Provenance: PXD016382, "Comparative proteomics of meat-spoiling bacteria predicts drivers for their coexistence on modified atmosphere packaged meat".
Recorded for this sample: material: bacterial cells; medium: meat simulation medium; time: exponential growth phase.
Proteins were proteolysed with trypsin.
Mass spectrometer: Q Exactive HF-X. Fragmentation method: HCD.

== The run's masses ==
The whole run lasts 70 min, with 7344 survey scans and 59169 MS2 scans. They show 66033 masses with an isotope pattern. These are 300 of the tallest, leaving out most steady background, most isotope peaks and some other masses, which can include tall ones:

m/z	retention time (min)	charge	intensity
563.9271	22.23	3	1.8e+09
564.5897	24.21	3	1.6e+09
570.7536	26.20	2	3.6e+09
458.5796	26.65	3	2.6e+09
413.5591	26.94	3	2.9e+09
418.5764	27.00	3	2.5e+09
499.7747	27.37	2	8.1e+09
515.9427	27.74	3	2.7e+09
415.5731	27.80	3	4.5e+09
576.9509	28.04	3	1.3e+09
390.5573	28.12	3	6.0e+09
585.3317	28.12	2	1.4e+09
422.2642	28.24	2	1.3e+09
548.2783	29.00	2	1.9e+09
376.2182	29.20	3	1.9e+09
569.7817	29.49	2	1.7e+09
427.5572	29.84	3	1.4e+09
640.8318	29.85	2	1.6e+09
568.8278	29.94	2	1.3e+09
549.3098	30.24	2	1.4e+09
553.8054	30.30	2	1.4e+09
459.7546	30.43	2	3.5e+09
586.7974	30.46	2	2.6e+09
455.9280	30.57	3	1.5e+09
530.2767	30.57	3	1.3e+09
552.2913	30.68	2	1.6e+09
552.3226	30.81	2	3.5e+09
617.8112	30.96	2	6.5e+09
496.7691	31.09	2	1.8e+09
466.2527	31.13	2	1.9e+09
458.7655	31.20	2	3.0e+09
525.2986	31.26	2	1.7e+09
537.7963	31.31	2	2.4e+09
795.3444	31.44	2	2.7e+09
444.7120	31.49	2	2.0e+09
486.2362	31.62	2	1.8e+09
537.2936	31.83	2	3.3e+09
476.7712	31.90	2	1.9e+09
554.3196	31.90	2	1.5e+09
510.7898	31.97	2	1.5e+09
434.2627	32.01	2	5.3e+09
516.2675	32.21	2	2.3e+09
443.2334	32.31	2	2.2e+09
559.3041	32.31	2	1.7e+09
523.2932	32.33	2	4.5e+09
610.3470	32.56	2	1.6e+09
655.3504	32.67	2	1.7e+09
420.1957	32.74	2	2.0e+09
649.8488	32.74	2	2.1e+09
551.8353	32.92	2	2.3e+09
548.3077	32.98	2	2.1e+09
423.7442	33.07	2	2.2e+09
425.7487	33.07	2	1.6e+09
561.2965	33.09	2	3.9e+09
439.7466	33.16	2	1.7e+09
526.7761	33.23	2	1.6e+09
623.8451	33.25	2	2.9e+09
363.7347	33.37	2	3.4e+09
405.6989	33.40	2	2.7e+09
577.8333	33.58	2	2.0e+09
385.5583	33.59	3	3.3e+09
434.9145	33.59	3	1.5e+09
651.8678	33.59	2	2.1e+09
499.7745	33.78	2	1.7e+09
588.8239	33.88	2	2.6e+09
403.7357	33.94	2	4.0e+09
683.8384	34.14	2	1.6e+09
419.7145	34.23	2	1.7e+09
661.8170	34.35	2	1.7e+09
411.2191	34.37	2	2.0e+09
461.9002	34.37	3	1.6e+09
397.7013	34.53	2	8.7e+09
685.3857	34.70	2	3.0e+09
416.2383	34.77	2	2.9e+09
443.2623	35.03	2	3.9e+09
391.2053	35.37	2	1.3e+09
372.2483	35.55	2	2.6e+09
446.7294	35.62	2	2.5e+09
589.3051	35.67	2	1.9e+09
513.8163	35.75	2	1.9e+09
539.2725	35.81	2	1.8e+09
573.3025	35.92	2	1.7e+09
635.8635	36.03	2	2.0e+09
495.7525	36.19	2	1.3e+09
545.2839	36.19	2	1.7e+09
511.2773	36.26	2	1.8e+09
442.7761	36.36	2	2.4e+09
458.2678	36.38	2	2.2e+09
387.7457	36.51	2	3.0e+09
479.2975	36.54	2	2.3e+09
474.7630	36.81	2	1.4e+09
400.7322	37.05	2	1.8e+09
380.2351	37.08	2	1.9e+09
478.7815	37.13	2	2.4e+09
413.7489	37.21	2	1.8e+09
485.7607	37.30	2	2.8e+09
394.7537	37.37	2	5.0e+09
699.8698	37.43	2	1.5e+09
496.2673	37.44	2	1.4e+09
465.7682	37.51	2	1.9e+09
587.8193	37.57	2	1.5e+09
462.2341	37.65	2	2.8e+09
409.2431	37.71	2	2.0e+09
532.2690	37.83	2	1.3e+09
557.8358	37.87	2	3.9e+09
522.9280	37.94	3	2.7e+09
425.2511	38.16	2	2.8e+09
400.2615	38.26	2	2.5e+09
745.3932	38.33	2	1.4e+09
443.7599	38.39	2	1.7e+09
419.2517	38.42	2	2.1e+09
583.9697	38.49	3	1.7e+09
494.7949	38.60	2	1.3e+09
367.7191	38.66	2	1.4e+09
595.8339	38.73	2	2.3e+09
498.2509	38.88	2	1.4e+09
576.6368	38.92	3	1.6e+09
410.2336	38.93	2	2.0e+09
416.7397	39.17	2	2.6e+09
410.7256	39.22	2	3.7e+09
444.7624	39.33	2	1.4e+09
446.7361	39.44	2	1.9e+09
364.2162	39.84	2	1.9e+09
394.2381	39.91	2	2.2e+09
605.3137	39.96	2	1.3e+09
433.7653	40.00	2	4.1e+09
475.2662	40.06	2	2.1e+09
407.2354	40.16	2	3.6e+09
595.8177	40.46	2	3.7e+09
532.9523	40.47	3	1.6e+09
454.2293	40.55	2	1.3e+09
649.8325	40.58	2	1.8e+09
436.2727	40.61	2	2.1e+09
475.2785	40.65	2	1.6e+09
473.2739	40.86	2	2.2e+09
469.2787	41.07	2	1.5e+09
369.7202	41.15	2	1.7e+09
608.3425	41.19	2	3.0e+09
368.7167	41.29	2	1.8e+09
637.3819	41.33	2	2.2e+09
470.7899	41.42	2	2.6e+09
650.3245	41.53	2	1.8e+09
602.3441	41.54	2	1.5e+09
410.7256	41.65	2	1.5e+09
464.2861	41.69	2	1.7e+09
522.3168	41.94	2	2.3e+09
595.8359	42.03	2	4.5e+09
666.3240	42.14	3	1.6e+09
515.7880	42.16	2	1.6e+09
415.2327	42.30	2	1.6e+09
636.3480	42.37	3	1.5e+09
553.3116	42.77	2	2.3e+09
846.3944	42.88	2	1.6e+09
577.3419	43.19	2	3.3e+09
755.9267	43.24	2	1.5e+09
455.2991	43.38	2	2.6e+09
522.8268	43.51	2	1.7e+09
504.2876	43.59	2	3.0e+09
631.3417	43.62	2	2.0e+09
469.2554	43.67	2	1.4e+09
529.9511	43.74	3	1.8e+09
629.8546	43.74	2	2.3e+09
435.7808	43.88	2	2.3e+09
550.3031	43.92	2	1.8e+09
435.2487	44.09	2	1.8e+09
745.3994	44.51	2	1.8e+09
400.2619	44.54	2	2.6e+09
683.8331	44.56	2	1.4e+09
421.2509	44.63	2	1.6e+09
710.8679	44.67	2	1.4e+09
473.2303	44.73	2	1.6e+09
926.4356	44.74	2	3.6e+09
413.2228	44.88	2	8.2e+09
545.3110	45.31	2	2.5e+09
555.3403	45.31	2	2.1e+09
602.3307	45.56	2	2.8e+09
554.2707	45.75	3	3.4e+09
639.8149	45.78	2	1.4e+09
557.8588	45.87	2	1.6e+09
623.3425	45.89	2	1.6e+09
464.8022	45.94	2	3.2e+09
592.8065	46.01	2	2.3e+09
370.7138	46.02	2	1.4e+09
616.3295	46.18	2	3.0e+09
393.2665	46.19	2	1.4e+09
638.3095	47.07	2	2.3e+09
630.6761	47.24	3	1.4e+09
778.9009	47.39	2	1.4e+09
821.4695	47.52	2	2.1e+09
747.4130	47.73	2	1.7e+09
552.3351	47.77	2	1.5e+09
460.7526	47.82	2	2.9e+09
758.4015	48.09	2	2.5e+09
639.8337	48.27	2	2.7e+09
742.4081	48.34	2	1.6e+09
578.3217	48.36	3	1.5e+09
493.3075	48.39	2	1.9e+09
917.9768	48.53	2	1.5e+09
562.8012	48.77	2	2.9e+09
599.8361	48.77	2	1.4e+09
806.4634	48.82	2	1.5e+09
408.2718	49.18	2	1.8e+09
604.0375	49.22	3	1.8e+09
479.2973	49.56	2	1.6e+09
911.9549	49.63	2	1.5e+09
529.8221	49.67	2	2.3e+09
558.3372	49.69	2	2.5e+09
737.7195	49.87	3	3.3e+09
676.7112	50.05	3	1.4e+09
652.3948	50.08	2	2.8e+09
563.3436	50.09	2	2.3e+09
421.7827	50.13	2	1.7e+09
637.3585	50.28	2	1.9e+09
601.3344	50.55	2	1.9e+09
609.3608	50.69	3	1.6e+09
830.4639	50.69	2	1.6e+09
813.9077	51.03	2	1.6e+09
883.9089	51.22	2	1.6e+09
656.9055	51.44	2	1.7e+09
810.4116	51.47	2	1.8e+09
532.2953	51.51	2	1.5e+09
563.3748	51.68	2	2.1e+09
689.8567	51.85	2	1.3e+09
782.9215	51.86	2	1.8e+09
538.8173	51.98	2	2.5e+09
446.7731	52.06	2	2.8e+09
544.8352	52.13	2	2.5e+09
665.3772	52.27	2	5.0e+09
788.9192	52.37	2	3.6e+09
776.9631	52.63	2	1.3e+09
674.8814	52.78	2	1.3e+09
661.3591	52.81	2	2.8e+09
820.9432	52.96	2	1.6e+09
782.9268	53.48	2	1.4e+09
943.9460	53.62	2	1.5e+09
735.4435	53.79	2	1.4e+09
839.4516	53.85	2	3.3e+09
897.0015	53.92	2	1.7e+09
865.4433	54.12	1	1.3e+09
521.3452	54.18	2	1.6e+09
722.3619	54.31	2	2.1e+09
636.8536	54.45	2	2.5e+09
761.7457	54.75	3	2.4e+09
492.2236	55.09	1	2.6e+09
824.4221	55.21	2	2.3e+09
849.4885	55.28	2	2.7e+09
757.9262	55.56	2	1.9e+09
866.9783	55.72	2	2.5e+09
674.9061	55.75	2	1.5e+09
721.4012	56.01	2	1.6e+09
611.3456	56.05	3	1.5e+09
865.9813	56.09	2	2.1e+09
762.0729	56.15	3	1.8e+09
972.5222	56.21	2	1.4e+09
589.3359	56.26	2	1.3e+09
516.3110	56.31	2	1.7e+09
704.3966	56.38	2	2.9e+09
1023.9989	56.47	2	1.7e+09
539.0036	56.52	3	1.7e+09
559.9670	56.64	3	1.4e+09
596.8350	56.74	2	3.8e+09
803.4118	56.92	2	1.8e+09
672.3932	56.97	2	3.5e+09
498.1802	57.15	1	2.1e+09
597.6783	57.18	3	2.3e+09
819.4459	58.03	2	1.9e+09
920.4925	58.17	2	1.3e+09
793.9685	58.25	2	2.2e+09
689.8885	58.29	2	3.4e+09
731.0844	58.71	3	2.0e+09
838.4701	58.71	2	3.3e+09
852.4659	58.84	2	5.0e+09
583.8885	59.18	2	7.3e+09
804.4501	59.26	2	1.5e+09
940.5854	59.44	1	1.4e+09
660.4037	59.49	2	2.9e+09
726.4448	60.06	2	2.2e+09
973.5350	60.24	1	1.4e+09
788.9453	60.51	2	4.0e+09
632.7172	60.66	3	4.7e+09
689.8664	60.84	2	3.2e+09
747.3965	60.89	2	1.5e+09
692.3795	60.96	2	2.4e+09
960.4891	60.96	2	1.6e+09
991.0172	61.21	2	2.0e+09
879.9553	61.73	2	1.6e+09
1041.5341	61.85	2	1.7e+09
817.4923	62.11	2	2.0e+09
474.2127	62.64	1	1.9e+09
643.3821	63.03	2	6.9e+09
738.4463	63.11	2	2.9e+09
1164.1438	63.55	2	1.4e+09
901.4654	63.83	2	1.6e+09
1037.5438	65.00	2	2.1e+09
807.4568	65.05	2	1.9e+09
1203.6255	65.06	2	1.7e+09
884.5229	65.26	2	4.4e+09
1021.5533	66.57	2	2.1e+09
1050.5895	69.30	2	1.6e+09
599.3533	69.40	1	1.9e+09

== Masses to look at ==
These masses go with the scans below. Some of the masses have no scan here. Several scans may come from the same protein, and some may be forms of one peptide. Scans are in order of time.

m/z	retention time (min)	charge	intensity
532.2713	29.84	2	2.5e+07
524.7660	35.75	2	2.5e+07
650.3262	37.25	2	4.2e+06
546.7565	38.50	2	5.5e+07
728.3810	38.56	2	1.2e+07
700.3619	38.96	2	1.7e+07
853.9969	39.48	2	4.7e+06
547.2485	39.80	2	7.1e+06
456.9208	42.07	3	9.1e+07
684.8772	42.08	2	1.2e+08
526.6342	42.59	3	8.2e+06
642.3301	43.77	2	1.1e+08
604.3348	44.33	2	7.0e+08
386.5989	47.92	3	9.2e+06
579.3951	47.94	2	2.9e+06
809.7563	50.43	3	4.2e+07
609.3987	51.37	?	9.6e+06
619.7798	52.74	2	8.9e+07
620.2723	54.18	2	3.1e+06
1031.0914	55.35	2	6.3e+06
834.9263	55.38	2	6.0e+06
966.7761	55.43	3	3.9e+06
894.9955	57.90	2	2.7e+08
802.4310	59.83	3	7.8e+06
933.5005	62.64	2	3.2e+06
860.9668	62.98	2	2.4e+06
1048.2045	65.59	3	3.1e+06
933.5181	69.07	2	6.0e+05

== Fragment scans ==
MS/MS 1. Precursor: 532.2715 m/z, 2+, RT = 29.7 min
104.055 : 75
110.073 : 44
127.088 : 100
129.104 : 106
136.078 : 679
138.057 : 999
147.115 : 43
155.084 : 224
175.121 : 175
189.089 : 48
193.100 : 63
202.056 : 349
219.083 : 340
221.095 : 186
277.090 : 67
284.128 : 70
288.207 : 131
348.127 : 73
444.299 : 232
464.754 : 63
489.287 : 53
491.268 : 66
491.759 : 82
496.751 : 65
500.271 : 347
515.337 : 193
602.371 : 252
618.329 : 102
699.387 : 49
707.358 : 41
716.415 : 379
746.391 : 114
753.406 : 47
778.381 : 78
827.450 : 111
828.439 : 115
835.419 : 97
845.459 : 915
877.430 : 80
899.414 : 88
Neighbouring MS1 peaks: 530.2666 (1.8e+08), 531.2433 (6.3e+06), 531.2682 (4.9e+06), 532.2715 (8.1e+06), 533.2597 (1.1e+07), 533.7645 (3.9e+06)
Peptide call: AM(+15.99)ENSAGVLR 0.99
Protein: L-lactate dehydrogenase (ldh, A0A2X0QQL6)
Peak annotations:
104.055 → immonium M
155.084 → b2-CH4SO
175.121 → y1
219.083 → b2
277.090 → internal M(+15.99)E
284.128 → b3-CH4SO
288.207 → y2
348.127 → b3
444.299 → y4
464.754 → y9-CH4SO++
496.751 → y9++
500.271 → prec-CH4SO++
515.337 → y5
602.371 → y6
699.387 → y7-NH3
716.415 → y7
827.450 → y8-H2O
828.439 → y8-NH3
845.459 → y8

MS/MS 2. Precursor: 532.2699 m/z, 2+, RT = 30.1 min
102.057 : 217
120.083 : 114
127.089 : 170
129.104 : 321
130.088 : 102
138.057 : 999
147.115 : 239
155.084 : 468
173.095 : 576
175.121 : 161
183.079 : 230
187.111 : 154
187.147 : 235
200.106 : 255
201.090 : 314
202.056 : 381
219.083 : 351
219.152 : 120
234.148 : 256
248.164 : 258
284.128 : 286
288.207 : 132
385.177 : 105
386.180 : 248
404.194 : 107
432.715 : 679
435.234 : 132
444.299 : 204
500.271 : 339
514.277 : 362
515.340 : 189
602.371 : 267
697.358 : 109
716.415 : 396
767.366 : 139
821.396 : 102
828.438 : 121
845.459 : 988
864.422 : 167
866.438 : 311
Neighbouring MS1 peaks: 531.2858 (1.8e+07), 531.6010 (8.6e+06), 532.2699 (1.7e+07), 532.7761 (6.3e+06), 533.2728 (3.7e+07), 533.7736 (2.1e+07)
The same precursor as scan 1 and at about the same time. Recurring here: that scan's b2, y1, y2, y4, y5, y6, y7 and y8.
Peptide call: AM(+15.99)ENSAGVLR 0.99
Protein: L-lactate dehydrogenase (ldh, A0A2X0QQL6)
Peak annotations:
102.057 → immonium E
155.084 → b2-CH4SO
175.121 → y1
219.083 → b2
284.128 → b3-CH4SO
288.207 → y2
444.299 → y4
500.271 → prec-CH4SO++
515.340 → y5
602.371 → y6
716.415 → y7
828.438 → y8-NH3
845.459 → y8

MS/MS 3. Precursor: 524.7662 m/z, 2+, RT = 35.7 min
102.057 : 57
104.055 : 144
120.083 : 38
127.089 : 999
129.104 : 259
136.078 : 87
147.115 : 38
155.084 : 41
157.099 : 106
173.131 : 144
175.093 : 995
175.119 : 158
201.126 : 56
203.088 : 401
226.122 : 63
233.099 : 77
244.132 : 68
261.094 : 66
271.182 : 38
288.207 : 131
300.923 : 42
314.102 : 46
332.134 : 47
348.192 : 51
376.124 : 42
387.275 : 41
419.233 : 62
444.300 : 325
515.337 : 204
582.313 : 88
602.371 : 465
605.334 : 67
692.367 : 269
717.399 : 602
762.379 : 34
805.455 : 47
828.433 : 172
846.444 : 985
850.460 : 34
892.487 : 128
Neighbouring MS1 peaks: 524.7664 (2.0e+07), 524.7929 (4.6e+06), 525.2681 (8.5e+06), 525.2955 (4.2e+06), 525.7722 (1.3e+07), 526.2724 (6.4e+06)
Compared with scan 2, the neutral mass is about 15.01 Da lighter. The peaks in common include that scan's y1, y2, y4, y5 and y6.
Peptide call: AMEN(+0.98)SAGVLR 0.99
Protein: L-lactate dehydrogenase (ldh, A0A2X0QQL6)
Peak annotations:
102.057 → immonium E
104.055 → immonium M
129.104 → internal GV-CO
157.099 → internal GV
175.093 → a2
175.119 → y1
203.088 → b2
233.099 → internal ME-CO
261.094 → internal ME
271.182 → y2-NH3
288.207 → y2
332.134 → b3
376.124 → internal MEN(+0.98)
387.275 → y3
444.300 → y4
515.337 → y5
602.371 → y6
717.399 → y7
828.433 → y8-H2O
846.444 → y8

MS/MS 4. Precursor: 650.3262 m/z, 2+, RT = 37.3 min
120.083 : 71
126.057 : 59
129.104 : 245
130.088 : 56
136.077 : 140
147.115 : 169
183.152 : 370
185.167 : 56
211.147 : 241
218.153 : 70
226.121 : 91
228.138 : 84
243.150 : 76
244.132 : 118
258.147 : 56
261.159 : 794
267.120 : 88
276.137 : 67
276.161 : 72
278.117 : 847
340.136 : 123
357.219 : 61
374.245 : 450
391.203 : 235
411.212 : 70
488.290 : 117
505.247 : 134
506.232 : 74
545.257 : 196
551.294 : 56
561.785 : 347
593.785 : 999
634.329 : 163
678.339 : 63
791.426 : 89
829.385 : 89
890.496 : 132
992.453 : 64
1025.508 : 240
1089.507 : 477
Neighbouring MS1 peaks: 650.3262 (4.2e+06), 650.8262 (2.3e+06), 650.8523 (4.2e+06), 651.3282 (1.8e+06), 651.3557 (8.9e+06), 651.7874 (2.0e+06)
Peptide call: IPPYYDSM(+15.99)VAK 0.99
Protein: Biotin carboxylase (accC, A0A1D2KVA8)
Peak annotations:
129.104 → y1-H2O
130.088 → y1-NH3
136.077 → immonium Y
147.115 → y1
183.152 → a2
211.147 → b2
218.153 → y2
545.257 → y9++
551.294 → y5
561.785 → y10-CH4SO++
593.785 → y10++
634.329 → b5
829.385 → y7
992.453 → y8
1025.508 → y9-CH4SO
1089.507 → y9

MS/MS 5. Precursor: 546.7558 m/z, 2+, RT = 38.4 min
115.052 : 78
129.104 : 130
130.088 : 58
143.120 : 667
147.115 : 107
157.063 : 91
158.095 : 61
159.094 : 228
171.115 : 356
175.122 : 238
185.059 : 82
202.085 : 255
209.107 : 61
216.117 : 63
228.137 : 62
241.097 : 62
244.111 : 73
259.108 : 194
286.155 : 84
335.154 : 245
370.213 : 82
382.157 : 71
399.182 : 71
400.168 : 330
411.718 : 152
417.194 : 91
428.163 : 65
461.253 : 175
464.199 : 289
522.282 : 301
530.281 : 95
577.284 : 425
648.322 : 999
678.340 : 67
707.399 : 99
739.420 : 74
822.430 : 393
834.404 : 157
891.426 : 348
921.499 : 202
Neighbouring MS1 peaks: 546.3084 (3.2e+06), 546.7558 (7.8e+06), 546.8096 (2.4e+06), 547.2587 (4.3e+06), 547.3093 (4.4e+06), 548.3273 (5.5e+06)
Peptide call: SNGWAIEC(+57.02)R 0.99
Protein: Biotin carboxylase (accC, A0A1D2KVA8)
Peak annotations:
158.095 → y1-NH3
159.094 → immonium W
175.122 → y1
185.059 → b2-NH3
202.085 → b2
216.117 → internal GW-CO
241.097 → b3-H2O
244.111 → internal GW
259.108 → b3
335.154 → y2
428.163 → b4-NH3
464.199 → y3
577.284 → y4
648.322 → y5
834.404 → y6
891.426 → y7

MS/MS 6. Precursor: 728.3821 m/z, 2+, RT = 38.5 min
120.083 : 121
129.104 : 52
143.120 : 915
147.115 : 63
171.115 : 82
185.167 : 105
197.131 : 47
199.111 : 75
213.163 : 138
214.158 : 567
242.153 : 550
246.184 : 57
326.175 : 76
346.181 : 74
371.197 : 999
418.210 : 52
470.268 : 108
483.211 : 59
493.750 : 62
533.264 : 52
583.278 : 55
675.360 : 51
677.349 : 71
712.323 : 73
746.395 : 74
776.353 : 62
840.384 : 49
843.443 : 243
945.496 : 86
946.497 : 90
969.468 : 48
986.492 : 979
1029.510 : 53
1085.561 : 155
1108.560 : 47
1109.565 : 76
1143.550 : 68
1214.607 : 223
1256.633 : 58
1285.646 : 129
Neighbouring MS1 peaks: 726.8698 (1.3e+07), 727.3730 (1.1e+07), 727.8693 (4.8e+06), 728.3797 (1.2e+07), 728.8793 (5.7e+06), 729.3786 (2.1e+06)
Peptide call: (+57.02)-IAEVPLNEEEQK 0.80
Protein: L-lactate dehydrogenase (ldh, A0A2X0QQL6), if the peptide is right
Peak annotations:
129.104 → y1-H2O
143.120 → a1
147.115 → y1
171.115 → b1
197.131 → internal VP
214.158 → a2
242.153 → b2
326.175 → internal EVP
371.197 → b3
470.268 → b4
493.750 → y8++
533.264 → y4
583.278 → internal PLNEE
712.323 → internal PLNEEE
776.353 → y6
969.468 → y8-NH3
986.492 → y8
1085.561 → y9
1214.607 → y10
1285.646 → y11

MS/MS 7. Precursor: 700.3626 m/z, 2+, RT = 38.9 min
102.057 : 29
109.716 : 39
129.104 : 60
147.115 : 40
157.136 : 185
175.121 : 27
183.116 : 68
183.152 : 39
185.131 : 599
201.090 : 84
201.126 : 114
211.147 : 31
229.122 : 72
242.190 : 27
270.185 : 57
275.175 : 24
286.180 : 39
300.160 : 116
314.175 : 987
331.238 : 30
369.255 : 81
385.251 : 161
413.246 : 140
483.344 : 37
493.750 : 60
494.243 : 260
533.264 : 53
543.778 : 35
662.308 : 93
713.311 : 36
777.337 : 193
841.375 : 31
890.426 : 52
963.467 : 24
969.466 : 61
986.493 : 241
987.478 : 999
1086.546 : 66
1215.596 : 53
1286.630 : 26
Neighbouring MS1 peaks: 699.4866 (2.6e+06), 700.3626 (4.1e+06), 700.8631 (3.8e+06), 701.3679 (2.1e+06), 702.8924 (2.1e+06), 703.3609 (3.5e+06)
Peptide call: IAEVPLN(+0.98)EEEQK 0.99
Protein: L-lactate dehydrogenase (ldh, A0A2X0QQL6)
Peak annotations:
102.057 → immonium E
129.104 → y1-H2O
147.115 → y1
157.136 → a2
183.152 → internal PL-CO
185.131 → b2
201.090 → internal AE
201.126 → internal EV-CO
211.147 → internal PL
229.122 → internal EV
275.175 → y2
286.180 → a3
300.160 → internal AEV
314.175 → b3
385.251 → a4
413.246 → b4
494.243 → y8++
533.264 → y4
543.778 → y9++
662.308 → y5
713.311 → internal PLN(+0.98)EEE
777.337 → y6
890.426 → y7
969.466 → y8-H2O
987.478 → y8
1086.546 → y9
1215.596 → y10
1286.630 → y11

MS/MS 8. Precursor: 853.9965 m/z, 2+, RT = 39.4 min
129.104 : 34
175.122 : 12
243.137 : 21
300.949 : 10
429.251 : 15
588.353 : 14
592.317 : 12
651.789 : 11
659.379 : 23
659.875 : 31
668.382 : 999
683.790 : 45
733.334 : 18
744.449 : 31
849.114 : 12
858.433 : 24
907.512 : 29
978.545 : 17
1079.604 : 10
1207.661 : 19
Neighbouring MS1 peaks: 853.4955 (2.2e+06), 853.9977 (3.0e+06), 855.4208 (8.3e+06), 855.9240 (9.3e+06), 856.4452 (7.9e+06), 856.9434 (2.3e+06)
Peptide call: KGATAYGVASALARITR as its M+1 isotope 0.70
Protein: L-lactate dehydrogenase (ldh, A0A2X0QQL6), if the peptide is right
Peak annotations:
175.122 → y1
429.251 → b5
592.317 → b6
659.379 → b14++
659.875 → b14++ M+1

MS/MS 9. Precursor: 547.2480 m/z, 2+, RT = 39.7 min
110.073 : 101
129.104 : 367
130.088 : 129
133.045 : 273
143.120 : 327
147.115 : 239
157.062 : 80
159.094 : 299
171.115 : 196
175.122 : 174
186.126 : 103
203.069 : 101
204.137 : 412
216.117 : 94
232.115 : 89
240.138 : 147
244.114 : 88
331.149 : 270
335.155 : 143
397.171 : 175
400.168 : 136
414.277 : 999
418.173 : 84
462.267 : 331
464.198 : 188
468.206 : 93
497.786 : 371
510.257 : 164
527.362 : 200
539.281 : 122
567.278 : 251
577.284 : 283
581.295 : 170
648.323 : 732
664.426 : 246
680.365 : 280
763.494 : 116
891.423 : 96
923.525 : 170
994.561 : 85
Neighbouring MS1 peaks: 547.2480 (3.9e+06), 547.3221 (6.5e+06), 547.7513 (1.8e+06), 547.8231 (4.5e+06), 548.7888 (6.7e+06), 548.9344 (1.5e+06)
Compared with scan 5, the neutral mass is about 0.98 Da heavier. Recurring here: scan 5's y1, y2, y3, y4, y5 and y7. Moved by the same mass: that scan's b2 to 203.069.
Peptide call: SN(+0.98)GWAIEC(+57.02)R 0.98
Protein: Biotin carboxylase (accC, A0A1D2KVA8)
Peak annotations:
133.045 → immonium C(cam)
159.094 → immonium W
175.122 → y1
203.069 → b2
335.155 → y2
464.198 → y3
577.284 → y4
648.323 → y5
891.423 → y7

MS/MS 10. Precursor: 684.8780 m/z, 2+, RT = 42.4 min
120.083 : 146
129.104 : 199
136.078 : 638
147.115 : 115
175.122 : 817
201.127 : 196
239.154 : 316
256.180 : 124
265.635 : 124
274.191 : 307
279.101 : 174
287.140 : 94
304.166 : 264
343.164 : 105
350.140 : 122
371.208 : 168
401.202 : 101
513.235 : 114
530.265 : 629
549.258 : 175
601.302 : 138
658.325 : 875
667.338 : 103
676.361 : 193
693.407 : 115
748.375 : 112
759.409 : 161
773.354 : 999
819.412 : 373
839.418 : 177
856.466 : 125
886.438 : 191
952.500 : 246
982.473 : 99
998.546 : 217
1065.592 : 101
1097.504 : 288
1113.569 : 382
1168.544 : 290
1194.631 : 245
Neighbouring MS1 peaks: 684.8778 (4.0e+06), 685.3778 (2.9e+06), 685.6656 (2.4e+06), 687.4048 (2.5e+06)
Peptide call: VRDAAYYIIER 0.99
Protein: L-lactate dehydrogenase (ldh, A0A2X0QQL6)
Peak annotations:
136.078 → immonium Y
175.122 → y1
239.154 → b2-NH3
256.180 → b2
287.140 → y2-NH3
304.166 → y2
371.208 → b3
676.361 → prec-NH3++
693.407 → y5
839.418 → b7
856.466 → y6
952.500 → b8
998.546 → y8
1065.592 → b9
1113.569 → y9
1194.631 → b10

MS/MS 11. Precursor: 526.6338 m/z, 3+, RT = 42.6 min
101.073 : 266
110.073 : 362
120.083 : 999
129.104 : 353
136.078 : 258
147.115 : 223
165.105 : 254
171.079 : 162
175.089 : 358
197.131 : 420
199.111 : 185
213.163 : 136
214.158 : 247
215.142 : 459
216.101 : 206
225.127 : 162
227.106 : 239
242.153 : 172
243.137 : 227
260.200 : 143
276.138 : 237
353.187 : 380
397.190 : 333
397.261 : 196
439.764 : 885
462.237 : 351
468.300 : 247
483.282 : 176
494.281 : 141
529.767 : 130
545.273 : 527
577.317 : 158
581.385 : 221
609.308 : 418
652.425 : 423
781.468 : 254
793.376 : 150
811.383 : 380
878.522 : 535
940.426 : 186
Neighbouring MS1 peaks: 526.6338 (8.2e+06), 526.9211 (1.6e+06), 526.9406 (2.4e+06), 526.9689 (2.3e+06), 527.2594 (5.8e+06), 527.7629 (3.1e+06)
Peptide call: QLQAATSPEALAHLK 0.99
Protein: MFS transporter (CNY62_11115, A0A1D2KWD8)
Peak annotations:
101.073 → a1
110.073 → immonium H
129.104 → y1-H2O
147.115 → y1
199.111 → internal PE-CO
214.158 → a2
225.127 → b2-NH3
227.106 → internal PE
242.153 → b2
260.200 → y2
353.187 → b3-NH3
397.261 → y3
439.764 → y8++
468.300 → y4
483.282 → y9++
494.281 → b5-H2O
581.385 → y5
652.425 → y6
781.468 → y7
878.522 → y8

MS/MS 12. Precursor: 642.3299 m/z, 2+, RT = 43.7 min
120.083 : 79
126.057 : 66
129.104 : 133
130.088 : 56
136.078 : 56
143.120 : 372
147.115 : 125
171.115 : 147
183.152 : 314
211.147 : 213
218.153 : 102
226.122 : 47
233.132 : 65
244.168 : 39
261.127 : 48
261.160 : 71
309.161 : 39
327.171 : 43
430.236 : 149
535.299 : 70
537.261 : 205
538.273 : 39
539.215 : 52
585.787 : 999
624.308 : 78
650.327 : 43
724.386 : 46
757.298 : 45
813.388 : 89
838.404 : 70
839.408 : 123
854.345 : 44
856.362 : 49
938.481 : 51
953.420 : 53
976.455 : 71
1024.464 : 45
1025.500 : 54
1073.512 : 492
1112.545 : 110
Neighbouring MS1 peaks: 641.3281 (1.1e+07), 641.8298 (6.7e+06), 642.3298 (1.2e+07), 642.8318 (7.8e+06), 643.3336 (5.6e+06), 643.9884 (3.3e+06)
Compared with scan 4, this peptide measures about 15.99 Da lighter. Shared peaks include scan 4's b2, y1 and y2. Shifted by that mass, divided by the ion's charge: that scan's y5 to 535.299, y7 to 813.388, y8 to 976.455, y9 to 1073.512, y9++ to 537.261.
Peptide call: IPPYYDSMVAK 0.99
Protein: Biotin carboxylase (accC, A0A1D2KVA8)
Peak annotations:
129.104 → y1-H2O
130.088 → y1-NH3
136.078 → immonium Y
143.120 → internal VA-CO
147.115 → y1
171.115 → internal VA
183.152 → a2
211.147 → b2
218.153 → y2
233.132 → internal PY-CO
261.127 → internal PY
535.299 → y5
537.261 → y9++
585.787 → y10++
650.327 → y6
757.298 → internal PYYDSM
813.388 → y7
976.455 → y8
1073.512 → y9

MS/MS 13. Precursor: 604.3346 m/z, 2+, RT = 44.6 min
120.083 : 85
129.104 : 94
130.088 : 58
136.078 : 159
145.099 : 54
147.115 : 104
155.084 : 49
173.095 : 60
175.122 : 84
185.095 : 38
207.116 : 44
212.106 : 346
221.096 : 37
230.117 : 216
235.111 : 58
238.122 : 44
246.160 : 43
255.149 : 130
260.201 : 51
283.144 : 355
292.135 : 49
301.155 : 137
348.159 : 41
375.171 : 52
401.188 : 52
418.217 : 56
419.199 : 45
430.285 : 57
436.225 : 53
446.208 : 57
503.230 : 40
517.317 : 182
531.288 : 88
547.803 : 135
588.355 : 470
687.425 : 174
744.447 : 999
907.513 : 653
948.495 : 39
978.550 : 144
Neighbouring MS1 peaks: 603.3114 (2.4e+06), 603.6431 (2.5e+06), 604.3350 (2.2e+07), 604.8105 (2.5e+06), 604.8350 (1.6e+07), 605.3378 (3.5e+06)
Peptide call: GATAYGVASALAR 0.99
Protein: L-lactate dehydrogenase (ldh, A0A2X0QQL6)
Peak annotations:
136.078 → immonium Y
145.099 → internal AT-CO
155.084 → internal AT-H2O
173.095 → internal AT
175.122 → y1
207.116 → internal AY-CO
212.106 → b3-H2O
221.096 → internal YG
230.117 → b3
235.111 → internal AY
246.160 → y2
283.144 → b4-H2O
292.135 → internal AYG
301.155 → b4
430.285 → y4
446.208 → b5-H2O
503.230 → b6-H2O
517.317 → y5
588.355 → y6
687.425 → y7
744.447 → y8
907.513 → y9
978.550 → y10

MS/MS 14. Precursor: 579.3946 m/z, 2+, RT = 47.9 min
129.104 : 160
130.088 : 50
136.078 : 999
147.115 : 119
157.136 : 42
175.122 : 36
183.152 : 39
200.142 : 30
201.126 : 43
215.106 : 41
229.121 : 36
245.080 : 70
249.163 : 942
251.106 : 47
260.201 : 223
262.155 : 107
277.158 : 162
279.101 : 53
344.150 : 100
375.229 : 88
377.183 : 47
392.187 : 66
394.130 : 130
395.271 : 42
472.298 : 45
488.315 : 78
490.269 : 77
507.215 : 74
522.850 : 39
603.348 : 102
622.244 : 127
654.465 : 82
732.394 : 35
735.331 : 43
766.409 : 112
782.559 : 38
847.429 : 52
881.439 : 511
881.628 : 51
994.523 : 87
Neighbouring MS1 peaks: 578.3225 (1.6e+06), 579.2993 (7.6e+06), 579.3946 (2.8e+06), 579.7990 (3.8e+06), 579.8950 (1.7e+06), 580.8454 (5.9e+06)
Peptide call: IYVKPILALK 0.99
Protein: Phosphoribosylformylglycinamidine cyclo-ligase (purM, A0A1D2LE39)
Peak annotations:
129.104 → y1-H2O
130.088 → y1-NH3
136.078 → immonium Y
147.115 → y1
249.163 → a2
260.201 → y2
277.158 → b2
395.271 → internal PILA
522.850 → y9++
654.465 → y6
782.559 → y7
881.628 → y8

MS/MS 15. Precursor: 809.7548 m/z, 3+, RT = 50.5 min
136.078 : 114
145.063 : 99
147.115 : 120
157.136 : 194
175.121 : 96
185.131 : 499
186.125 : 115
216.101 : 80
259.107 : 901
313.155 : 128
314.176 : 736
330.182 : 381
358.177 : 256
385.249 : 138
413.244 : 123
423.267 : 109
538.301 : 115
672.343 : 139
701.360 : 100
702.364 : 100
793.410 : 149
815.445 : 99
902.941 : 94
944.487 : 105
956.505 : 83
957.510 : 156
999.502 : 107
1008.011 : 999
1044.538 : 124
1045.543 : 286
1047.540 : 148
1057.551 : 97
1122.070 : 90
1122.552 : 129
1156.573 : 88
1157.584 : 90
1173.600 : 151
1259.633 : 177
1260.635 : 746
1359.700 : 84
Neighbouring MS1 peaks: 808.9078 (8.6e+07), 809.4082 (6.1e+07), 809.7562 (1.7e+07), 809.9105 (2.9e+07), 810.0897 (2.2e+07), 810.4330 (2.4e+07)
Against scan 7, the neutral mass is about 1027.53 Da heavier. Shared peaks include that scan's b2, b3 and b4. Moved by the same mass, divided by the ion's charge: that scan's y8++ to 1008.011 (y18++ here), y9++ to 1057.551 (y19++ here).
Peptide call: IAEVPLNEEEQKAMENSAGVLR 0.90
Protein: L-lactate dehydrogenase (ldh, A0A2X0QQL6)
Peak annotations:
157.136 → a2
175.121 → y1
185.131 → b2
216.101 → internal SAG
314.176 → b3
385.249 → a4
413.244 → b4
902.941 → y16++
999.502 → y18-NH3++
1008.011 → y18++
1047.540 → y10
1057.551 → y19++
1122.070 → y20++
1157.584 → y21++
Probable co-eluting peptide: SGNVSQTELYDYLK (2+, m/z 808.91): b2 145.063, y1 147.115, b3 259.107, b4 358.177, y3 423.267, y5 701.360, y8 1044.538, y10 1259.633

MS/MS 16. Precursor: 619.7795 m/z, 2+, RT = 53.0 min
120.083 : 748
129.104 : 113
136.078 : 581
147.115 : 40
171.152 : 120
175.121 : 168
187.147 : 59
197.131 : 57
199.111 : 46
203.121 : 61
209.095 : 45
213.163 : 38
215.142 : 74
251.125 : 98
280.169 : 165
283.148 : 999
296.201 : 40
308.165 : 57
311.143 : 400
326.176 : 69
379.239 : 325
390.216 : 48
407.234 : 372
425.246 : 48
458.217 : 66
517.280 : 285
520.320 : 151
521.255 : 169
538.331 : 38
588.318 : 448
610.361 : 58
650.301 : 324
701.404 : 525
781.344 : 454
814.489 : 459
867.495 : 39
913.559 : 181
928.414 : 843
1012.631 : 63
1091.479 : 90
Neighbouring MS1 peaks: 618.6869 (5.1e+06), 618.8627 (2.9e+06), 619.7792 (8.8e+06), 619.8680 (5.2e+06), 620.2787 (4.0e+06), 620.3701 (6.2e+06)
Peptide call: FYFMEMNTR 0.99
Protein: Biotin carboxylase (accC, A0A1D2KVA8)
Peak annotations:
120.083 → immonium F
136.078 → immonium Y
175.121 → y1
283.148 → a2
311.143 → b2
390.216 → y3
458.217 → b3
521.255 → y4
650.301 → y5
781.344 → y6
928.414 → y7
1091.479 → y8

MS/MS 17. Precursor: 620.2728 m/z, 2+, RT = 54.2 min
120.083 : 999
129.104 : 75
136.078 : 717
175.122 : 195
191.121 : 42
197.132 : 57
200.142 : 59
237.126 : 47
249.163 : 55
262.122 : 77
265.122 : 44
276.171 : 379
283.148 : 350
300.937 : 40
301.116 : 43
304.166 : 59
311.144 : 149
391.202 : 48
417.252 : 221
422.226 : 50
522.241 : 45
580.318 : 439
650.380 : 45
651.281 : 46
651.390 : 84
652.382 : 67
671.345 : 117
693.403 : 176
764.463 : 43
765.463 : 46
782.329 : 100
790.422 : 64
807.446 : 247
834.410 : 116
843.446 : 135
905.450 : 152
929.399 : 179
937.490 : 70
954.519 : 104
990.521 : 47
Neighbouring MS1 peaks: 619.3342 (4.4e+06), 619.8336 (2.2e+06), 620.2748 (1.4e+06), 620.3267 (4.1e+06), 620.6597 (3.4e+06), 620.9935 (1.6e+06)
Relative to scan 16, the neutral mass is about 0.99 Da heavier. Recurring here: scan 16's b2 and y1. Shifted by that mass: scan 16's y3 to 391.202, y4 to 522.241, y5 to 651.281, y6 to 782.329, y7 to 929.399.
Peptide call: FYFMEMN(+0.98)TR 0.99
Protein: Biotin carboxylase (accC, A0A1D2KVA8)
Peak annotations:
120.083 → immonium F
136.078 → immonium Y
175.122 → y1
276.171 → y2
283.148 → a2
311.144 → b2
391.202 → y3
522.241 → y4
651.281 → y5
782.329 → y6
929.399 → y7

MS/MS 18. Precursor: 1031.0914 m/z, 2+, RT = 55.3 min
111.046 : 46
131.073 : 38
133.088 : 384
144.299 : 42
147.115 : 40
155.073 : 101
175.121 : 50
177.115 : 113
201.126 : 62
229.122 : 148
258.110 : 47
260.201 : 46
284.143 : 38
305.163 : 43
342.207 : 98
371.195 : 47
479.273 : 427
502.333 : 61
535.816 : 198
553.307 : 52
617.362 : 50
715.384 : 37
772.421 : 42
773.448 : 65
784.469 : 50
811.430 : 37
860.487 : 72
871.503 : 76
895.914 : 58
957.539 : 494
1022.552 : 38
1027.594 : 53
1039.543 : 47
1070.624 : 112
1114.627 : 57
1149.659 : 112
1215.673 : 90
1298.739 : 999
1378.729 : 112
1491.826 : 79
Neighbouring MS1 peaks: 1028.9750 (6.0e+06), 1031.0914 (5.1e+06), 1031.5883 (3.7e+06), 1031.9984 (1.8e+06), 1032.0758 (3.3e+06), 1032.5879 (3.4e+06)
Peptide call: not identified

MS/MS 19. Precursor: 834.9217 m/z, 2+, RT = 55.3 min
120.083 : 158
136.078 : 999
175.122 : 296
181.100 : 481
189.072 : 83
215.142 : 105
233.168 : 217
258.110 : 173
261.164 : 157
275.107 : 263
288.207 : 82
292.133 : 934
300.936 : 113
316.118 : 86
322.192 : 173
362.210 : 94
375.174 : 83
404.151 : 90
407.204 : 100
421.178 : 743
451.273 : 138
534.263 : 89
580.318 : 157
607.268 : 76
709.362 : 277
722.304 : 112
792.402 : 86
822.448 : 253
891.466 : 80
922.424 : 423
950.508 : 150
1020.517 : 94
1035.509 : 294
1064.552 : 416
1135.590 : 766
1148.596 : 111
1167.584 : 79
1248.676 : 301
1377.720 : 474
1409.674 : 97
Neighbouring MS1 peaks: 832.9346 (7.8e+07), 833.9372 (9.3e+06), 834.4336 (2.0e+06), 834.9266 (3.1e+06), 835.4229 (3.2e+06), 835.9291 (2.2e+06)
Peptide call: YQEIANQIEEYIR 0.90
Protein: GntR family transcriptional regulator (yydK, A0A1D2KKU4)
Peak annotations:
136.078 → immonium Y
175.122 → y1
258.110 → internal QE
275.107 → b2-NH3
288.207 → y2
292.133 → b2
404.151 → b3-NH3
421.178 → b3
451.273 → y3
534.263 → b4
580.318 → y4
709.362 → y5
822.448 → y6
950.508 → y7
1064.552 → y8
1135.590 → y9
1248.676 → y10
1377.720 → y11

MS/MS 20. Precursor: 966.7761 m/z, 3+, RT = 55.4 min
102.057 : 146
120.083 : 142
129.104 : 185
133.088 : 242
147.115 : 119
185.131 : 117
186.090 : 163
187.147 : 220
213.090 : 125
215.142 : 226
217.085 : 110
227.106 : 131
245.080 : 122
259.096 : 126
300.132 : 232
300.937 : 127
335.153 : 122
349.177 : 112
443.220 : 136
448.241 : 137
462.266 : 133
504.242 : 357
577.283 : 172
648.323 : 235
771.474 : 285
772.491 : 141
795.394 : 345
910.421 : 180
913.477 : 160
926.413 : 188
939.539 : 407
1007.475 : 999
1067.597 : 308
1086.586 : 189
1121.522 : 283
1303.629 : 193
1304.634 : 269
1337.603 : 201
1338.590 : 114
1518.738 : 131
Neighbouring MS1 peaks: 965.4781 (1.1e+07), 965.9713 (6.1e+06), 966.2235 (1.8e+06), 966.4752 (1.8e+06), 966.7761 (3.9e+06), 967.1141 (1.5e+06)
Peptide call: LTDC(+57.02)DAIHPGYGFLSENPDFAEIC(+57.02)R as its M+1 isotope 0.40 or LTDC(+57.02)DAIHPGYGFLSEN(+0.98)PDFAEIC(+57.02)R 0.10
Deamidation and a 13C precursor both add about 1 Da.
Protein: Biotin carboxylase (accC, A0A1D2KVA8), if the peptide is right
Peak annotations, assuming the first:
102.057 → immonium E
120.083 → immonium F
185.131 → internal AI
187.147 → a2
213.090 → internal PD
215.142 → b2
217.085 → internal TD
335.153 → y2
448.241 → y3
504.242 → y8++
577.283 → y4
648.323 → y5
795.394 → y6
910.421 → y7
926.413 → b8
1007.475 → y8
1121.522 → y9
1337.603 → y11

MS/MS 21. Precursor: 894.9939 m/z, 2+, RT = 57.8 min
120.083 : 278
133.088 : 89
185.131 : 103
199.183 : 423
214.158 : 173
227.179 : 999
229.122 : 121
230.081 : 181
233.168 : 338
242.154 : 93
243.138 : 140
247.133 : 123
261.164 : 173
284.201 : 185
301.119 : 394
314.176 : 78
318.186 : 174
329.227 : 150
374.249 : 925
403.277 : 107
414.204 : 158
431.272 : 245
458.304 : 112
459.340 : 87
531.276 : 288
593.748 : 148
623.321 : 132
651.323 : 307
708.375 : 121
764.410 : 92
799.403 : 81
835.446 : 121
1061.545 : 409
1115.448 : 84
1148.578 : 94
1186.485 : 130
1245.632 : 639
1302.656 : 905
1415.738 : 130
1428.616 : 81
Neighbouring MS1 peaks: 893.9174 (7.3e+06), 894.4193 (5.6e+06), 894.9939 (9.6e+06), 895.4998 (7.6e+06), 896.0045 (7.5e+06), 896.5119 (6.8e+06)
Peptide call: LIFIGPSPEAISQMGTK 0.99
Protein: Biotin carboxylase (accC, A0A1D2KVA8)
Peak annotations:
120.083 → immonium F
185.131 → internal AI
199.183 → a2
227.179 → b2
233.168 → internal IF-CO
261.164 → internal IF
314.176 → internal EAI
318.186 → internal FIG
374.249 → b3
431.272 → internal IFIG
531.276 → y10++
623.321 → y12++
651.323 → y6
708.375 → y14++
764.410 → y7
835.446 → y8
1061.545 → y10
1148.578 → y11
1245.632 → y12
1302.656 → y13
1415.738 → y14

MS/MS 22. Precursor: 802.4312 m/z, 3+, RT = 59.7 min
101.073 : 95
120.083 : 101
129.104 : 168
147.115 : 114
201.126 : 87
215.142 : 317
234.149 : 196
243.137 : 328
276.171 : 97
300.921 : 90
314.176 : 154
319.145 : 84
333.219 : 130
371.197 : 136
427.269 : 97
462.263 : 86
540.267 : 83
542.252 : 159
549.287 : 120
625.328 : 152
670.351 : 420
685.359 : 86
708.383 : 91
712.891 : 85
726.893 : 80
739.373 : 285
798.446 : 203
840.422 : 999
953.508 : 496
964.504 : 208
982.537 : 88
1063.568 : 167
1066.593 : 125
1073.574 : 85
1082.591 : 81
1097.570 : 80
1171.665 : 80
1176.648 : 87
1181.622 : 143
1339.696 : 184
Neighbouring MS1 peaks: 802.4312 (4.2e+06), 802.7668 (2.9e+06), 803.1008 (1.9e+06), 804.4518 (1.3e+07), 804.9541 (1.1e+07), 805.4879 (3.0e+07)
Peptide call: LEQGEKLPSLEDLITNYEVSK 0.99
Protein: GntR family transcriptional regulator (yydK, A0A1D2KKU4)
Peak annotations:
101.073 → immonium Q
129.104 → y1-H2O
147.115 → y1
201.126 → internal SL
215.142 → a2
234.149 → y2
243.137 → b2
333.219 → y3
371.197 → b3
462.263 → y4
542.252 → internal PSLED
625.328 → y5
670.351 → b12++
685.359 → b6
726.893 → b13++
739.373 → y6
798.446 → b7
840.422 → y7
953.508 → y8
982.537 → b9
1066.593 → y9
1073.574 → y19-NH3++
1181.622 → y10
1339.696 → b12

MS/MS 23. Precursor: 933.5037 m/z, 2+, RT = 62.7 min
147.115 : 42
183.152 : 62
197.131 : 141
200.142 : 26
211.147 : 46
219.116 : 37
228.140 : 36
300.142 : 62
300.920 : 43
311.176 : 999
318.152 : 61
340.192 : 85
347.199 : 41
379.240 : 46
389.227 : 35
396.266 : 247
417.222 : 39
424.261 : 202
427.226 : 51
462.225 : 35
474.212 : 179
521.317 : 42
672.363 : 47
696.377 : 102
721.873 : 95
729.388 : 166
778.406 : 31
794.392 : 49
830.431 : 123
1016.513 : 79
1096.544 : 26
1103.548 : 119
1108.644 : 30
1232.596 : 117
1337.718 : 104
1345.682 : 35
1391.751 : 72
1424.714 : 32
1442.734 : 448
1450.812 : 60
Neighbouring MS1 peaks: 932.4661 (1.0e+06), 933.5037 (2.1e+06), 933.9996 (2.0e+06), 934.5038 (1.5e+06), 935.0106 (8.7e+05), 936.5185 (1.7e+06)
Peptide call: (+26.02)-IGNLPIESWTGPLDAEK 0.85
Protein: L-lactate dehydrogenase (ldh, A0A2X0QQL6)
Peak annotations:
147.115 → y1
183.152 → internal LP-CO
197.131 → b2
211.147 → internal LP
311.176 → b3
340.192 → internal PIE
347.199 → y3
396.266 → a4
424.261 → b4
427.226 → internal PIES
462.225 → y4
521.317 → b5
672.363 → y6
721.873 → y13++
729.388 → y7
830.431 → y8
1016.513 → y9
1103.548 → y10
1232.596 → y11
1345.682 → y12
1424.714 → y13-H2O
1442.734 → y13

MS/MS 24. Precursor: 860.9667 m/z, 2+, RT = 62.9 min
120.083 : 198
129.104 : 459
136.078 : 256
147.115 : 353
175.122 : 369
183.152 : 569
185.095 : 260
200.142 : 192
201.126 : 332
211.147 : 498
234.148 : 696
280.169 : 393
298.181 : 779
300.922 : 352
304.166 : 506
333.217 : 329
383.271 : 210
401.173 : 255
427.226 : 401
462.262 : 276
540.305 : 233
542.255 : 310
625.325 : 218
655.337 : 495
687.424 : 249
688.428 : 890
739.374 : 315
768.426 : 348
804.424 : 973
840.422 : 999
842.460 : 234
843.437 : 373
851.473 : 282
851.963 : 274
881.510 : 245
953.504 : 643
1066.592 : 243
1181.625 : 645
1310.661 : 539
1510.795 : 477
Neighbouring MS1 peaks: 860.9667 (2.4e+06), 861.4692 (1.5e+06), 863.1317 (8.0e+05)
Against scan 22, this peptide measures about 684.35 Da lighter. The peaks in common include that scan's y3, y4, y5, y6, y7, y8, y9 and y10. Moved by the same mass: scan 22's b9 to 298.181 (b3 here), b12 to 655.337 (b6 here).
Peptide call: LPSLEDLITNYEVSK 0.99
Protein: GntR family transcriptional regulator (yydK, A0A1D2KKU4)
Peak annotations:
129.104 → y1-H2O
136.078 → immonium Y
147.115 → y1
183.152 → a2
185.095 → internal PS
201.126 → internal SL
211.147 → b2
234.148 → y2
280.169 → b3-H2O
298.181 → b3
333.217 → y3
427.226 → internal PSLE
462.262 → y4
540.305 → b5
542.255 → internal PSLED
625.325 → y5
655.337 → b6
739.374 → y6
768.426 → b7
804.424 → y14++
840.422 → y7
851.963 → prec-H2O++
881.510 → b8
953.504 → y8
1066.592 → y9
1181.625 → y10
1310.661 → y11
1510.795 → y13

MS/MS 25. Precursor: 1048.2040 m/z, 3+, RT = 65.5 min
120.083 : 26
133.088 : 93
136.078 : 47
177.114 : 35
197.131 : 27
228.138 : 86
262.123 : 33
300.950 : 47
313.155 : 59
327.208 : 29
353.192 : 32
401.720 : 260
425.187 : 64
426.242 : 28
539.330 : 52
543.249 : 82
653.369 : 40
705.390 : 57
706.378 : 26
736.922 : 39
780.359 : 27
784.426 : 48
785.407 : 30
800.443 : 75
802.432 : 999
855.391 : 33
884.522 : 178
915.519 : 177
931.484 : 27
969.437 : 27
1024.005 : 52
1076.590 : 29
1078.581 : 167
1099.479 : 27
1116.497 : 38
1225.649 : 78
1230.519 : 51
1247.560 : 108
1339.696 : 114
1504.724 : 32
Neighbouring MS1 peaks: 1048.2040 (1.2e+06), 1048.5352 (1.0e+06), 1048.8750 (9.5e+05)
Peptide call: INAEDPTNNFM(+15.99)PSAGLINFYLPPGGYGVR as its M+2 isotope 0.50 or INAEDPTNNFMP(+15.99)SAGLINFYLPPGGYGVR as its M+2 isotope 0.40
The doubt is over which residue is modified.
Protein: Biotin carboxylase (accC, A0A1D2KVA8)
Peak annotations, assuming the first:
120.083 → immonium F
136.078 → immonium Y
228.138 → b2
262.123 → internal NF
313.155 → internal PTN
353.192 → y7++
401.720 → y8++
425.187 → internal NFY
426.242 → internal PSAGL
539.330 → internal PSAGLI
543.249 → b5
785.407 → y8-NH3
802.432 → y8
855.391 → b8
915.519 → y9
969.437 → b9
1078.581 → y10
1099.479 → b10-NH3
1116.497 → b10
1225.649 → y11
1339.696 → y12

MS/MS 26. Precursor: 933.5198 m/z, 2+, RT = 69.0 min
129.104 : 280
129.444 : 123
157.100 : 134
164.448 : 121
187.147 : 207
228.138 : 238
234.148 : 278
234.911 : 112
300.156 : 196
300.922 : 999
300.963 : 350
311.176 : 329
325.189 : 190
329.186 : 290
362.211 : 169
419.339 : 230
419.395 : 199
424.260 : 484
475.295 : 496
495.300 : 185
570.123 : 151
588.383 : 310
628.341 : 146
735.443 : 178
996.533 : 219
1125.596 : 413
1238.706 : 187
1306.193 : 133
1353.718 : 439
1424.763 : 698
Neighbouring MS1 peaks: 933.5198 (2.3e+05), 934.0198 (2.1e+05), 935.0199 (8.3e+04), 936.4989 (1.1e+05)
Peptide call: GVATLADIENFFILQSK 0.99
Protein: Uncharacterized protein (CNY62_02430, A0A1D2K9N0)
Peak annotations:
129.104 → a2
157.100 → b2
228.138 → b3
234.148 → y2
311.176 → b4-H2O
329.186 → b4
362.211 → y3
424.260 → b5-H2O
475.295 → y4
495.300 → b6-H2O
588.383 → y5
628.341 → b7
735.443 → y6
1125.596 → y9
1238.706 → y10
1353.718 → y11
1424.763 → y12

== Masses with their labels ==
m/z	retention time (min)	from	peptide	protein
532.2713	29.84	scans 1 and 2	AM(+15.99)ENSAGVLR	ldh
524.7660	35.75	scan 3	AMEN(+0.98)SAGVLR	ldh
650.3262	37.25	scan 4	IPPYYDSM(+15.99)VAK	accC
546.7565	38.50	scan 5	SNGWAIEC(+57.02)R	accC
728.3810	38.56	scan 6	(+57.02)-IAEVPLNEEEQK (uncertain)	ldh, if the peptide is right
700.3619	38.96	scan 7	IAEVPLN(+0.98)EEEQK	ldh
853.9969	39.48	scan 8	KGATAYGVASALARITR as its M+1 isotope (uncertain)	ldh, if the peptide is right
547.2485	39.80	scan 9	SN(+0.98)GWAIEC(+57.02)R	accC
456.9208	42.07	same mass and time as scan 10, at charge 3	VRDAAYYIIER	ldh
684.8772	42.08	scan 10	VRDAAYYIIER	ldh
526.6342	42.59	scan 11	QLQAATSPEALAHLK	MFS transporter (A0A1D2KWD8)
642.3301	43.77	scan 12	IPPYYDSMVAK	accC
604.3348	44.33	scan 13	GATAYGVASALAR	ldh
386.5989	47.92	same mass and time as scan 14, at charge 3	IYVKPILALK	purM
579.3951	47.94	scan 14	IYVKPILALK	purM
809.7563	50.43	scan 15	IAEVPLNEEEQKAMENSAGVLR	ldh
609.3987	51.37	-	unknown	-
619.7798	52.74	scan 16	FYFMEMNTR	accC
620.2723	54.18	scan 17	FYFMEMN(+0.98)TR	accC
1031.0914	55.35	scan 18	unknown	-
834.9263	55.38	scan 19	YQEIANQIEEYIR	yydK
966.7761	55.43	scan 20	LTDC(+57.02)DAIHPGYGFLSENPDFAEIC(+57.02)R as its M+1 isotope (only a guess)	accC, if the peptide is right
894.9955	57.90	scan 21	LIFIGPSPEAISQMGTK	accC
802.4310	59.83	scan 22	LEQGEKLPSLEDLITNYEVSK	yydK
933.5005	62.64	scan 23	(+26.02)-IGNLPIESWTGPLDAEK	ldh
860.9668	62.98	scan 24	LPSLEDLITNYEVSK	yydK
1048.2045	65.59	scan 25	INAEDPTNNFM(+15.99)PSAGLINFYLPPGGYGVR as its M+2 isotope (site uncertain)	accC
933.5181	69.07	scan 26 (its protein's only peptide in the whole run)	GVATLADIENFFILQSK	Uncharacterized protein (A0A1D2K9N0) (rests on one peptide)

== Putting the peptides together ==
- Scans 1, 2, 3, 7, 10, 13, 15 and 23: 6 peptides of L-lactate dehydrogenase (ldh, A0A2X0QQL6). These scans cover residues 193-209, 217-227, 229-241 and 286-307 of its 321 residues. Scans 6 and 8 may belong here too.
- Scans 4, 5, 9, 12, 16, 17, 21 and 25: 5 peptides of Biotin carboxylase (accC, A0A1D2KVA8). These scans cover residues 100-116, 285-293, 331-368 and 379-389 of its 452 residues. Scan 20 may belong here too.
- Scans 19, 22 and 24: 3 peptides of GntR family transcriptional regulator (yydK, A0A1D2KKU4). These scans cover residues 4-16 and 20-40 of its 236 residues.